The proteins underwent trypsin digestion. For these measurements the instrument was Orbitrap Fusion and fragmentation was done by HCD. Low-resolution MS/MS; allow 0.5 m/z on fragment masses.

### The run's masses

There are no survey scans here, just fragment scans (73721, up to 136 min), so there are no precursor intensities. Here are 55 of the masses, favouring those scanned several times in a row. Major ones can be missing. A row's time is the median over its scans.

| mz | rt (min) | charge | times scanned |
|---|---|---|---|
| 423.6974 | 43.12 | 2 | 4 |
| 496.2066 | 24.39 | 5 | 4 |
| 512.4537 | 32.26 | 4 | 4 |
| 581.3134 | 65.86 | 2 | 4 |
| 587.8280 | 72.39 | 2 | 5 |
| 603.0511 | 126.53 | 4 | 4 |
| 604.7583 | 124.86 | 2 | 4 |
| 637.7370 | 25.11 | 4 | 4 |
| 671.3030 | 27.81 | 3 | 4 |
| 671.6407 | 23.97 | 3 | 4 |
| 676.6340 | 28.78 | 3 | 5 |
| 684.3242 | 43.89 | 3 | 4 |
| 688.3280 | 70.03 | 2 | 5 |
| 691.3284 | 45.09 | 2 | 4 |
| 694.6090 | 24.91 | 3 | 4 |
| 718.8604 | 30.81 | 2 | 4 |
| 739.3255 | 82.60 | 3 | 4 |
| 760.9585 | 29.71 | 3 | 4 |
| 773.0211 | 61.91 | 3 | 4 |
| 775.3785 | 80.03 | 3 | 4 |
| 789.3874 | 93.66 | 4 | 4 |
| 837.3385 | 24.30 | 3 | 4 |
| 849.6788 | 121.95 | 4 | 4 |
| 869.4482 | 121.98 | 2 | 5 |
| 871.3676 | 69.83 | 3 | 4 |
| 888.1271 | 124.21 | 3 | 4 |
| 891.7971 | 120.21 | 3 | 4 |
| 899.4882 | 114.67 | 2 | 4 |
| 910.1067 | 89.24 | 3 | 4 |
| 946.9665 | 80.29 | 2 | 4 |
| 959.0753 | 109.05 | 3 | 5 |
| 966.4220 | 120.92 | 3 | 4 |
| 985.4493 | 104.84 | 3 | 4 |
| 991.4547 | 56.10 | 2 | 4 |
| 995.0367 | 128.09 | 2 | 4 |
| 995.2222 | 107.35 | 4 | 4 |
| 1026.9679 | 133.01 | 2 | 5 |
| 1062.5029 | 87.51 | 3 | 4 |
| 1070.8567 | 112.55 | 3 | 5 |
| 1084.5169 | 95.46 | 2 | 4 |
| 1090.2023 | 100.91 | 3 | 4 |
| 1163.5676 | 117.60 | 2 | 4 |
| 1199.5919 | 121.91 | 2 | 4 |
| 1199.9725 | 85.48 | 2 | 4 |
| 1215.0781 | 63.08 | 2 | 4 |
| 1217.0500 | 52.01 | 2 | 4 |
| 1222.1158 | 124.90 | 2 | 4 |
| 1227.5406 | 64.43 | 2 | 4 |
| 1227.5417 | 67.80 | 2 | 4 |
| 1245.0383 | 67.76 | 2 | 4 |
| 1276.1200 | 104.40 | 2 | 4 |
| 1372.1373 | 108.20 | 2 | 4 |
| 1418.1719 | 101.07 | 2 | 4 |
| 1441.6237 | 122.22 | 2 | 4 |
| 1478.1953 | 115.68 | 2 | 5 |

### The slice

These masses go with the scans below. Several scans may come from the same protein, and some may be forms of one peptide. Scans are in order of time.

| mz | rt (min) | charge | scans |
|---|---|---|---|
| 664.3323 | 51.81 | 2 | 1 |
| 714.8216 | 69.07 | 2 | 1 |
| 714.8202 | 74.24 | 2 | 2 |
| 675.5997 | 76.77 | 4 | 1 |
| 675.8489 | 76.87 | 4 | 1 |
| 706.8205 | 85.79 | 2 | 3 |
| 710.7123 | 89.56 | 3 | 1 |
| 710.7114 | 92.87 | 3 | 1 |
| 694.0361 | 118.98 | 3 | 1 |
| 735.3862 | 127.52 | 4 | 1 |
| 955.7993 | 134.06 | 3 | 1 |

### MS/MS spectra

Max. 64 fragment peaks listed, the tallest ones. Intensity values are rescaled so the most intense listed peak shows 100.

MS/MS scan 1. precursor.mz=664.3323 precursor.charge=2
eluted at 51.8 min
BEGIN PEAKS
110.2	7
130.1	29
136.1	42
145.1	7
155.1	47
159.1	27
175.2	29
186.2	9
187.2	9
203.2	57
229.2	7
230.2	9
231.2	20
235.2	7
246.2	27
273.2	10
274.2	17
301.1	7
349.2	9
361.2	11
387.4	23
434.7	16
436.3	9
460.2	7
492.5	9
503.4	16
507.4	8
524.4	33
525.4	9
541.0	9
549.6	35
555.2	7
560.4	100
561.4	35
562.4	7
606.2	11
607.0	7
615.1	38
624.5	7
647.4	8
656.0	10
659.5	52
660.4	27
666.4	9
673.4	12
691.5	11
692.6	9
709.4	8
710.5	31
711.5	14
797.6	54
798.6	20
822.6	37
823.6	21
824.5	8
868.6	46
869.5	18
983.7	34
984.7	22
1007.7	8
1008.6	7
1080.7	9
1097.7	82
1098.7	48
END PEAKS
First choice: VMNDASWHLVR
Est. probability: 0.99
Interpreted peaks:
BEGIN PEAKS
110.2	7 immonium H
130.1	29 none
136.1	42 none
145.1	7 none
155.1	47 none
159.1	27 immonium W
175.2	29 y1
186.2	9 none
187.2	9 none
203.2	57 a2
229.2	7 none
230.2	9 none
231.2	20 b2
235.2	7 none
246.2	27 none
273.2	10 none
274.2	17 y2
301.1	7 none
349.2	9 none
361.2	11 none
387.4	23 y3
434.7	16 none
436.3	9 none
460.2	7 b4
492.5	9 y8(2+)
503.4	16 a5
507.4	8 y4-NH3
524.4	33 y4
525.4	9 y4 isotope
541.0	9 none
549.6	35 y9(2+)
555.2	7 none
560.4	100 none
561.4	35 none
562.4	7 none
606.2	11 none
607.0	7 none
615.1	38 y10(2+)
624.5	7 none
647.4	8 none
656.0	10 none
659.5	52 none
660.4	27 none
666.4	9 none
673.4	12 none
691.5	11 none
692.6	9 none
709.4	8 none
710.5	31 y5
711.5	14 y5 isotope
797.6	54 y6
798.6	20 y6 isotope
822.6	37 none
823.6	21 none
824.5	8 none
868.6	46 y7
869.5	18 y7 isotope
983.7	34 y8
984.7	22 y8 isotope
1007.7	8 none
1008.6	7 none
1080.7	9 y9-NH3
1097.7	82 y9
1098.7	48 y9 isotope
END PEAKS

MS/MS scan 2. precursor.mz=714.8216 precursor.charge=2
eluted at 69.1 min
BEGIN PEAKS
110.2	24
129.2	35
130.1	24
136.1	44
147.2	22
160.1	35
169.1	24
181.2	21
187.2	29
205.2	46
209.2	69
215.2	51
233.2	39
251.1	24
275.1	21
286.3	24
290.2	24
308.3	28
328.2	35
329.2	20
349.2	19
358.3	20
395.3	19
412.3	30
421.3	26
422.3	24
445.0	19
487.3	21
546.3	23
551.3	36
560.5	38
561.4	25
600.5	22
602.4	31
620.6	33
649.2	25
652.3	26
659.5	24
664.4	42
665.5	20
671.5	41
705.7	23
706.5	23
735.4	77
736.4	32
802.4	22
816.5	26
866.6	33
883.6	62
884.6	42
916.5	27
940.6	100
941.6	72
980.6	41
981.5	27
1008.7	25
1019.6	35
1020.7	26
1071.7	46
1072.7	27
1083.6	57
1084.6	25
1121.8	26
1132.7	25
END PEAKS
First choice: MTLCNMAIEM[+15.9949]GAK
Est. probability: 0.90
Interpreted peaks:
BEGIN PEAKS
110.2	24 none
129.2	35 y1-H2O
130.1	24 none
136.1	44 none
147.2	22 y1
160.1	35 none
169.1	24 none
181.2	21 none
187.2	29 none
205.2	46 a2
209.2	69 none
215.2	51 b2-H2O
233.2	39 b2
251.1	24 none
275.1	21 y3
286.3	24 none
290.2	24 none
308.3	28 none
328.2	35 b3-H2O
329.2	20 none
349.2	19 none
358.3	20 none
395.3	19 none
412.3	30 none
421.3	26 a4
422.3	24 y4
445.0	19 none
487.3	21 none
546.3	23 b5-NH3
551.3	36 y5
560.5	38 none
561.4	25 none
600.5	22 none
602.4	31 none
620.6	33 none
649.2	25 none
652.3	26 none
659.5	24 none
664.4	42 y6
665.5	20 y6 isotope
671.5	41 none
705.7	23 p-H2O(2+)
706.5	23 none
735.4	77 y7
736.4	32 y7 isotope
802.4	22 none
816.5	26 none
866.6	33 y8
883.6	62 none
884.6	42 none
916.5	27 none
940.6	100 none
941.6	72 none
980.6	41 y9
981.5	27 y9 isotope
1008.7	25 none
1019.6	35 none
1020.7	26 none
1071.7	46 none
1072.7	27 none
1083.6	57 y10
1084.6	25 y10 isotope
1121.8	26 none
1132.7	25 none
END PEAKS

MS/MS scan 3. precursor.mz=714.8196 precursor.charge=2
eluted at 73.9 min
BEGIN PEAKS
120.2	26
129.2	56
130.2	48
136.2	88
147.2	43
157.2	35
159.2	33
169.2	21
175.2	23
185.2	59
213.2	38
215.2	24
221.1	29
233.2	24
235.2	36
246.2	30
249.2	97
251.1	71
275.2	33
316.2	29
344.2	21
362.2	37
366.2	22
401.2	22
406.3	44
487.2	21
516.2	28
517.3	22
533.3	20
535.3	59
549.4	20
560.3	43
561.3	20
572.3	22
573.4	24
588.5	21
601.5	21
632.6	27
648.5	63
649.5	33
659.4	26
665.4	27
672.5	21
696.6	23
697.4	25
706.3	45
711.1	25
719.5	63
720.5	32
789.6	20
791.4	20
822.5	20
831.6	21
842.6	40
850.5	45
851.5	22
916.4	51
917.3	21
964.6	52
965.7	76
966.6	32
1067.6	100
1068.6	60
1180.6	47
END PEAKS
First choice: M[+15.9949]TLCNMAIEMGAK
Est. probability: 0.90
Interpreted peaks:
BEGIN PEAKS
120.2	26 a1
129.2	56 y1-H2O
130.2	48 none
136.2	88 none
147.2	43 y1
157.2	35 none
159.2	33 none
169.2	21 none
175.2	23 none
185.2	59 none
213.2	38 none
215.2	24 none
221.1	29 a2
233.2	24 none
235.2	36 none
246.2	30 none
249.2	97 b2
251.1	71 none
275.2	33 y3
316.2	29 none
344.2	21 b3-H2O
362.2	37 b3
366.2	22 none
401.2	22 none
406.3	44 y4
487.2	21 none
516.2	28 none
517.3	22 none
533.3	20 none
535.3	59 y5
549.4	20 none
560.3	43 none
561.3	20 none
572.3	22 none
573.4	24 none
588.5	21 none
601.5	21 none
632.6	27 none
648.5	63 y6
649.5	33 y6 isotope
659.4	26 none
665.4	27 none
672.5	21 none
696.6	23 none
697.4	25 none
706.3	45 none
711.1	25 none
719.5	63 y7
720.5	32 y7 isotope
789.6	20 none
791.4	20 none
822.5	20 none
831.6	21 none
842.6	40 none
850.5	45 y8
851.5	22 y8 isotope
916.4	51 none
917.3	21 none
964.6	52 y9
965.7	76 none
966.6	32 none
1067.6	100 y10
1068.6	60 y10 isotope
1180.6	47 y11
END PEAKS

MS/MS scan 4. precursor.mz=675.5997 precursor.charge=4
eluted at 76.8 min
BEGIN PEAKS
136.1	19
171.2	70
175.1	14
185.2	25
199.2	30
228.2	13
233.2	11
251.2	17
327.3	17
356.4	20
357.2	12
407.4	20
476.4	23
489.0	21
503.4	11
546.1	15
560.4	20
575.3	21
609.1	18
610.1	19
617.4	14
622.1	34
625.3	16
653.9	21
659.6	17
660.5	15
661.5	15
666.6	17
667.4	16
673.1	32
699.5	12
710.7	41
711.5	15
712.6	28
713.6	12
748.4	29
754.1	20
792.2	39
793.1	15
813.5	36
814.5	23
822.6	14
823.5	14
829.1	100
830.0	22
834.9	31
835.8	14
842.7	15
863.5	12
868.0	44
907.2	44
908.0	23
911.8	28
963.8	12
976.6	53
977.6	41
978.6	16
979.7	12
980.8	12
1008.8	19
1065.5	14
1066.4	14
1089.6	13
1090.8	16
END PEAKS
First choice: VVQMLLGHSDLSTTQIYTHVATER
Est. probability: 0.99
Interpreted peaks:
BEGIN PEAKS
136.1	19 immonium Y
171.2	70 a2
175.1	14 y1
185.2	25 none
199.2	30 b2
228.2	13 none
233.2	11 none
251.2	17 none
327.3	17 b3
356.4	20 none
357.2	12 none
407.4	20 y7(2+)
476.4	23 y4
489.0	21 y8(2+)
503.4	11 y13(3+)
546.1	15 none
560.4	20 none
575.3	21 y5
609.1	18 none
610.1	19 none
617.4	14 none
622.1	34 none
625.3	16 none
653.9	21 y17(3+)
659.6	17 none
660.5	15 none
661.5	15 none
666.6	17 b6-H2O
667.4	16 none
673.1	32 y18(3+)
699.5	12 none
710.7	41 y12(2+) or y19(3+)
711.5	15 none
712.6	28 y6
713.6	12 y6 isotope
748.4	29 y20(3+)
754.1	20 y13(2+)
792.2	39 y21(3+)
793.1	15 none
813.5	36 y7
814.5	23 y7 isotope
822.6	14 none
823.5	14 none
829.1	100 none
830.0	22 none
834.9	31 y22(3+)
835.8	14 none
842.7	15 none
863.5	12 none
868.0	44 y15(2+)
907.2	44 none
908.0	23 none
911.8	28 y16(2+)
963.8	12 none
976.6	53 y8
977.6	41 y8 isotope
978.6	16 none
979.7	12 none
980.8	12 none
1008.8	19 y18(2+)
1065.5	14 y19(2+)
1066.4	14 none
1089.6	13 y9
1090.8	16 none
END PEAKS

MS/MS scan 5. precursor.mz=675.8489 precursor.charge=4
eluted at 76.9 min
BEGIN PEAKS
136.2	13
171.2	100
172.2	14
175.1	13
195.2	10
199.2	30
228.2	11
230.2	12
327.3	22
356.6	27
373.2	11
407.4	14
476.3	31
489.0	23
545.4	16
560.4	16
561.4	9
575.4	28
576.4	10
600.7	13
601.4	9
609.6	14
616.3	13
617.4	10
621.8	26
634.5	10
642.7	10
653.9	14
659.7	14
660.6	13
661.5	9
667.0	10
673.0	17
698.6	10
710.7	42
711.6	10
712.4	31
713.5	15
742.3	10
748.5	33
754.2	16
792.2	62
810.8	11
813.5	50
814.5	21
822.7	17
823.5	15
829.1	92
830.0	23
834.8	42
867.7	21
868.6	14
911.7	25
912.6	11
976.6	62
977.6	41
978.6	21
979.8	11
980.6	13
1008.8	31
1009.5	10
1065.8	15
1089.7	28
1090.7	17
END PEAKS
First choice: VVQMLLGHSDLSTTQIYTHVATER selected as M+1
Est. probability: 0.40
Other candidates: VVQMLLGHSDLSTTQ[Deamidated]IYTHVATER (prob. 0.40)
Interpreted peaks, assuming the first:
BEGIN PEAKS
136.2	13 immonium Y
171.2	100 a2
172.2	14 none
175.1	13 y1
195.2	10 none
199.2	30 b2
228.2	11 none
230.2	12 none
327.3	22 b3
356.6	27 none
373.2	11 none
407.4	14 y7(2+)
476.3	31 y4
489.0	23 y8(2+)
545.4	16 y9(2+)
560.4	16 none
561.4	9 none
575.4	28 y5
576.4	10 y5 isotope
600.7	13 none
601.4	9 none
609.6	14 y10(2+)
616.3	13 none
617.4	10 none
621.8	26 none
634.5	10 none
642.7	10 none
653.9	14 none
659.7	14 none
660.6	13 none
661.5	9 none
667.0	10 none
673.0	17 y18(3+)
698.6	10 none
710.7	42 y12(2+) or y19(3+)
711.6	10 none
712.4	31 y6
713.5	15 y6 isotope
742.3	10 none
748.5	33 y20(3+)
754.2	16 y13(2+)
792.2	62 y21(3+)
810.8	11 y14(2+)
813.5	50 y7
814.5	21 y7 isotope
822.7	17 none
823.5	15 none
829.1	92 none
830.0	23 none
834.8	42 y22(3+)
867.7	21 none
868.6	14 none
911.7	25 y16(2+)
912.6	11 none
976.6	62 y8
977.6	41 y8 isotope
978.6	21 none
979.8	11 none
980.6	13 none
1008.8	31 y18(2+)
1009.5	10 none
1065.8	15 none
1089.7	28 y9
1090.7	17 y9 isotope
END PEAKS

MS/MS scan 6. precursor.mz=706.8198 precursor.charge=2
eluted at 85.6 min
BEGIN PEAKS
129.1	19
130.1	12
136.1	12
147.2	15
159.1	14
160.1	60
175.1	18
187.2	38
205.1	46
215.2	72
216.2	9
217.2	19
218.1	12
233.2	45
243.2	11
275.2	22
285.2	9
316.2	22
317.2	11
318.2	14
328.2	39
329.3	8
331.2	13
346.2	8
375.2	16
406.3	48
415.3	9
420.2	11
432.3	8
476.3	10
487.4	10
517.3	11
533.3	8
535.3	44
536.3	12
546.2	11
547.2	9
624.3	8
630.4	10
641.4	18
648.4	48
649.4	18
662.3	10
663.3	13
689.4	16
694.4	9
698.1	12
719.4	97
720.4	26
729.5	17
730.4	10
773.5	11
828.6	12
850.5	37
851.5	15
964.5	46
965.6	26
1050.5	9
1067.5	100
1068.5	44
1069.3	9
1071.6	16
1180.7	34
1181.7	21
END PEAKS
Relative to scan 3, this peptide measures about 16.00 Da lighter. Recurring here: scan 3's y4, y5, y6, y7, y8, y9, y10 and y11. Moved by the same mass: that scan's b2 to 233.2, b3 to 346.2.
First choice: MTLCNMAIEMGAK
Est. probability: 0.90
Interpreted peaks:
BEGIN PEAKS
129.1	19 y1-H2O
130.1	12 none
136.1	12 none
147.2	15 y1
159.1	14 none
160.1	60 none
175.1	18 none
187.2	38 none
205.1	46 a2
215.2	72 b2-H2O
216.2	9 none
217.2	19 none
218.1	12 none
233.2	45 b2
243.2	11 none
275.2	22 y3
285.2	9 none
316.2	22 none
317.2	11 none
318.2	14 a3
328.2	39 b3-H2O
329.3	8 none
331.2	13 none
346.2	8 b3
375.2	16 none
406.3	48 y4
415.3	9 none
420.2	11 none
432.3	8 none
476.3	10 none
487.4	10 none
517.3	11 y5-H2O
533.3	8 none
535.3	44 y5
536.3	12 y5 isotope
546.2	11 none
547.2	9 none
624.3	8 none
630.4	10 y6-H2O
641.4	18 y12(2+)
648.4	48 y6
649.4	18 y6 isotope
662.3	10 none
663.3	13 none
689.4	16 none
694.4	9 b6
698.1	12 p-H2O(2+)
719.4	97 y7
720.4	26 y7 isotope
729.5	17 none
730.4	10 none
773.5	11 none
828.6	12 none
850.5	37 y8
851.5	15 y8 isotope
964.5	46 y9
965.6	26 y9 isotope
1050.5	9 y10-NH3
1067.5	100 y10
1068.5	44 y10 isotope
1069.3	9 none
1071.6	16 none
1180.7	34 y11
1181.7	21 y11 isotope
END PEAKS

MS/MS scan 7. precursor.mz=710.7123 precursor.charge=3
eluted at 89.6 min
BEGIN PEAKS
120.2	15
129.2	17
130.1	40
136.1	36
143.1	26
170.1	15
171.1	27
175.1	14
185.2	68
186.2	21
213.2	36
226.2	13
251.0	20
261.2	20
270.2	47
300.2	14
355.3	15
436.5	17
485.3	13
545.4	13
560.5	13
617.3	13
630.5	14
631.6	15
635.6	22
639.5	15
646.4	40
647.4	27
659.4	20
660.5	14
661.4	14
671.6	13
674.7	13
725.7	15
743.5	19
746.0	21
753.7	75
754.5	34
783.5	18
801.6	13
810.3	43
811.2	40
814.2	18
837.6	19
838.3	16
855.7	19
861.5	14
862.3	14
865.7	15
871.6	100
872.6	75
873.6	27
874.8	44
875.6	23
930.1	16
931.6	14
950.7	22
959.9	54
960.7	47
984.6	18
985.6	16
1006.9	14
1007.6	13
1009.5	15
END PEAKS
First choice: IVGLEIGADDYIPKP[Oxidation]FNPR
Est. probability: 0.35
Other candidates: IVGLEIGADDYIPKPFNP[Oxidation]R (prob. 0.30); IVGLEIGADDYIP[Oxidation]KPFNPR (prob. 0.05)
Localization is not certain.
Interpreted peaks, assuming the first:
BEGIN PEAKS
120.2	15 immonium F
129.2	17 none
130.1	40 none
136.1	36 immonium Y
143.1	26 none
170.1	15 none
171.1	27 none
175.1	14 y1
185.2	68 a2
186.2	21 none
213.2	36 b2
226.2	13 none
251.0	20 none
261.2	20 none
270.2	47 b3
300.2	14 none
355.3	15 a4
436.5	17 y7(2+)
485.3	13 none
545.4	13 none
560.5	13 none
617.3	13 none
630.5	14 b12(2+)
631.6	15 none
635.6	22 none
639.5	15 none
646.4	40 y5
647.4	27 none
659.4	20 none
660.5	14 none
661.4	14 none
671.6	13 none
674.7	13 none
725.7	15 none
743.5	19 none
746.0	21 none
753.7	75 y13(2+)
754.5	34 none
783.5	18 none
801.6	13 none
810.3	43 y14(2+)
811.2	40 none
814.2	18 none
837.6	19 none
838.3	16 none
855.7	19 none
861.5	14 none
862.3	14 none
865.7	15 none
871.6	100 y7
872.6	75 none
873.6	27 none
874.8	44 y15(2+)
875.6	23 none
930.1	16 b17(2+)
931.6	14 none
950.7	22 none
959.9	54 y17(2+)
960.7	47 none
984.6	18 y8
985.6	16 none
1006.9	14 none
1007.6	13 none
1009.5	15 none
END PEAKS

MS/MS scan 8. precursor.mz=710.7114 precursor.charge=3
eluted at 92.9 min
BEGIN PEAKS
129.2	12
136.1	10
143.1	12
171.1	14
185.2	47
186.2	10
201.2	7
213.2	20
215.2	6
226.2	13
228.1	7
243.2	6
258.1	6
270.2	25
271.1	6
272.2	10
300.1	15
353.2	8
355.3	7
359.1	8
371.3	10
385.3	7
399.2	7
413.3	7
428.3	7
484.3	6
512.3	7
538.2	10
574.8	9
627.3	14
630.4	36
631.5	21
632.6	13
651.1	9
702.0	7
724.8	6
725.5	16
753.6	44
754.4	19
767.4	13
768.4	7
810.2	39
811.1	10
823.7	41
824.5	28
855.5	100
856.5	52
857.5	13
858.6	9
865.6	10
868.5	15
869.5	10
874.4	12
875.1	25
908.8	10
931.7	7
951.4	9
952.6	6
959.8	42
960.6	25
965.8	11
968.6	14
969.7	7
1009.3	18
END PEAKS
First choice: no reliable match

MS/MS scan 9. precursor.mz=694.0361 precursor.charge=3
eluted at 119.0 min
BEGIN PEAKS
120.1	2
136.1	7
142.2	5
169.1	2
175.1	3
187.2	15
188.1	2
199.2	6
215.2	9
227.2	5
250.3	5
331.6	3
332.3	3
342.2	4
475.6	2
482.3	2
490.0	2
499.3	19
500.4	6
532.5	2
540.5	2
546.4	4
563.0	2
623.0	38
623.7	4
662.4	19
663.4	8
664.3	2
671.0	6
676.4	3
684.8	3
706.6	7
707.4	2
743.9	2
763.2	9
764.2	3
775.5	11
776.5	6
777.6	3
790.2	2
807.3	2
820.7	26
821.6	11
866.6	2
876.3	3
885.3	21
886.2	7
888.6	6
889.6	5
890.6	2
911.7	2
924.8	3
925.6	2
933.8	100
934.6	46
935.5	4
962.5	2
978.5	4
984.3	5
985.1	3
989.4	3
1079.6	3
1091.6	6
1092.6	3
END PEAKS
First choice: ITPEDLASETLLIYPVQR and a sodium ion in place of a proton (+21.982 Da), position not fixed by the fragments
Est. probability: 0.90
Interpreted peaks:
BEGIN PEAKS
120.1	2 none
136.1	7 immonium Y
142.2	5 none
169.1	2 none
175.1	3 y1
187.2	15 a2
188.1	2 none
199.2	6 none
215.2	9 b2
227.2	5 none
250.3	5 y4(2+)
331.6	3 none
332.3	3 none
342.2	4 none
475.6	2 none
482.3	2 none
490.0	2 none
499.3	19 y4
500.4	6 y4 isotope
532.5	2 none
540.5	2 none
546.4	4 none
563.0	2 none
623.0	38 none
623.7	4 none
662.4	19 y5
663.4	8 y5 isotope
664.3	2 none
671.0	6 y11(2+)
676.4	3 none
684.8	3 none
706.6	7 y12(2+)
707.4	2 none
743.9	2 none
763.2	9 y13(2+)
764.2	3 none
775.5	11 y6
776.5	6 y6 isotope
777.6	3 none
790.2	2 none
807.3	2 none
820.7	26 y14(2+)
821.6	11 none
866.6	2 none
876.3	3 none
885.3	21 y15(2+)
886.2	7 none
888.6	6 y7
889.6	5 none
890.6	2 none
911.7	2 none
924.8	3 none
925.6	2 none
933.8	100 y16(2+)
934.6	46 none
935.5	4 none
962.5	2 none
978.5	4 b9
984.3	5 none
985.1	3 none
989.4	3 none
1079.6	3 b10
1091.6	6 none
1092.6	3 none
END PEAKS

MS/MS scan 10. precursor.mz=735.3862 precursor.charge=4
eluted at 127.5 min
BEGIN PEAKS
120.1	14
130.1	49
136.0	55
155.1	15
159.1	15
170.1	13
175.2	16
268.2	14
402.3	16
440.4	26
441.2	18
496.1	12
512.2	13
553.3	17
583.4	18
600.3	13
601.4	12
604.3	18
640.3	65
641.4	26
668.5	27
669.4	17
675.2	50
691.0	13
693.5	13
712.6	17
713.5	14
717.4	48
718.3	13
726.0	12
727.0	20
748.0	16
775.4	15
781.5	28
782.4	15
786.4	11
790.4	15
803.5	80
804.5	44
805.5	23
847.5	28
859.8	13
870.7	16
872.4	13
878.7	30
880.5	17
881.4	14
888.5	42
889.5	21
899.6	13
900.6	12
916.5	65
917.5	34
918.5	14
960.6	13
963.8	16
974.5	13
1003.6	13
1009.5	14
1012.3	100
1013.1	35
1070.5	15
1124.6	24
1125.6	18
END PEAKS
First choice: RWPAEYLPGIFNASLVDEVLDIHQR
Est. probability: 0.99
Interpreted peaks:
BEGIN PEAKS
120.1	14 immonium F
130.1	49 none
136.0	55 immonium Y
155.1	15 none
159.1	15 immonium W
170.1	13 none
175.2	16 y1
268.2	14 none
402.3	16 b6(2+)
440.4	26 y3 or b3
441.2	18 none
496.1	12 none
512.2	13 none
553.3	17 y4
583.4	18 none
600.3	13 none
601.4	12 none
604.3	18 none
640.3	65 b5
641.4	26 b5 isotope
668.5	27 y5
669.4	17 none
675.2	50 y18(3+)
691.0	13 none
693.5	13 none
712.6	17 y12(2+)
713.5	14 none
717.4	48 none
718.3	13 none
726.0	12 none
727.0	20 none
748.0	16 y13(2+)
775.4	15 none
781.5	28 y6
782.4	15 y6 isotope
786.4	11 b6-NH3
790.4	15 none
803.5	80 b6
804.5	44 b6 isotope
805.5	23 none
847.5	28 none
859.8	13 none
870.7	16 none
872.4	13 none
878.7	30 y15(2+)
880.5	17 y7
881.4	14 none
888.5	42 none
889.5	21 none
899.6	13 none
900.6	12 none
916.5	65 b7
917.5	34 b7 isotope
918.5	14 none
960.6	13 none
963.8	16 y17(2+)
974.5	13 none
1003.6	13 none
1009.5	14 y8
1012.3	100 y18(2+)
1013.1	35 none
1070.5	15 b9
1124.6	24 y9
1125.6	18 y9 isotope
END PEAKS

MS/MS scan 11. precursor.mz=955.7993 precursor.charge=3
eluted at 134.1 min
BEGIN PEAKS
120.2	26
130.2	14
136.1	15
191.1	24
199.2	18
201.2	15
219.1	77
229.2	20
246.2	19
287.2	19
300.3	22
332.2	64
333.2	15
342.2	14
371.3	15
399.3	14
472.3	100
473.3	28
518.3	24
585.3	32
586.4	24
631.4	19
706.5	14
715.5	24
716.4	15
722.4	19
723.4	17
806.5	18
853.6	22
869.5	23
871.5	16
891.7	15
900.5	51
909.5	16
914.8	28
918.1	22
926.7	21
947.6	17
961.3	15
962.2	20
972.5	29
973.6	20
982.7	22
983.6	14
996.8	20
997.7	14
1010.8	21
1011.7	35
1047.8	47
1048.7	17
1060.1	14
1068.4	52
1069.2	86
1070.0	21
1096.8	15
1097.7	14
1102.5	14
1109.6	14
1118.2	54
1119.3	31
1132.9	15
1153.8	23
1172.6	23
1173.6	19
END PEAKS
First choice: FAIIDAVN[+0.9840]GEEYLSGLAECFHLPEAR
Est. probability: 0.80
Interpreted peaks:
BEGIN PEAKS
120.2	26 none
130.2	14 none
136.1	15 immonium Y
191.1	24 a2
199.2	18 none
201.2	15 b2-H2O
219.1	77 b2
229.2	20 y2-NH3
246.2	19 y2
287.2	19 none
300.3	22 none
332.2	64 b3
333.2	15 none
342.2	14 none
371.3	15 none
399.3	14 none
472.3	100 y4
473.3	28 y4 isotope
518.3	24 none
585.3	32 y5
586.4	24 none
631.4	19 b6
706.5	14 none
715.5	24 y13(2+)
716.4	15 none
722.4	19 y6
723.4	17 none
806.5	18 none
853.6	22 y15(2+)
869.5	23 y7
871.5	16 none
891.7	15 none
900.5	51 none
909.5	16 none
914.8	28 none
918.1	22 y16(2+)
926.7	21 none
947.6	17 b18(2+)
961.3	15 none
962.2	20 none
972.5	29 y8
973.6	20 y8 isotope
982.7	22 y17(2+)
983.6	14 none
996.8	20 none
997.7	14 none
1010.8	21 none
1011.7	35 none
1047.8	47 none
1048.7	17 none
1060.1	14 none
1068.4	52 y19(2+)
1069.2	86 none
1070.0	21 none
1096.8	15 none
1097.7	14 none
1102.5	14 none
1109.6	14 none
1118.2	54 y20(2+)
1119.3	31 none
1132.9	15 none
1153.8	23 y21(2+)
1172.6	23 y10
1173.6	19 y10 isotope
END PEAKS

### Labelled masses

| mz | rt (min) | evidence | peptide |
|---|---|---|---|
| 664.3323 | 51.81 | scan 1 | VMNDASWHLVR |
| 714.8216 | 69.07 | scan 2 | MTLCNMAIEM[+15.9949]GAK |
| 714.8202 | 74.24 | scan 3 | M[+15.9949]TLCNMAIEMGAK |
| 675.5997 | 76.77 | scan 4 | VVQMLLGHSDLSTTQIYTHVATER |
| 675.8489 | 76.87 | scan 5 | VVQMLLGHSDLSTTQIYTHVATER selected as M+1 (only a guess) |
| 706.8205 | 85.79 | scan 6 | MTLCNMAIEMGAK |
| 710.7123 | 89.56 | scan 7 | IVGLEIGADDYIPKP[Oxidation]FNPR (only a guess) |
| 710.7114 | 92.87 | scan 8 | unknown |
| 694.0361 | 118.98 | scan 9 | ITPEDLASETLLIYPVQR with a sodium ion in place of a proton (+21.982 Da) (unlocalised) |
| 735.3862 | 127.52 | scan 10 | RWPAEYLPGIFNASLVDEVLDIHQR |
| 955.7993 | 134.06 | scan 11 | FAIIDAVN[+0.9840]GEEYLSGLAECFHLPEAR (uncertain) |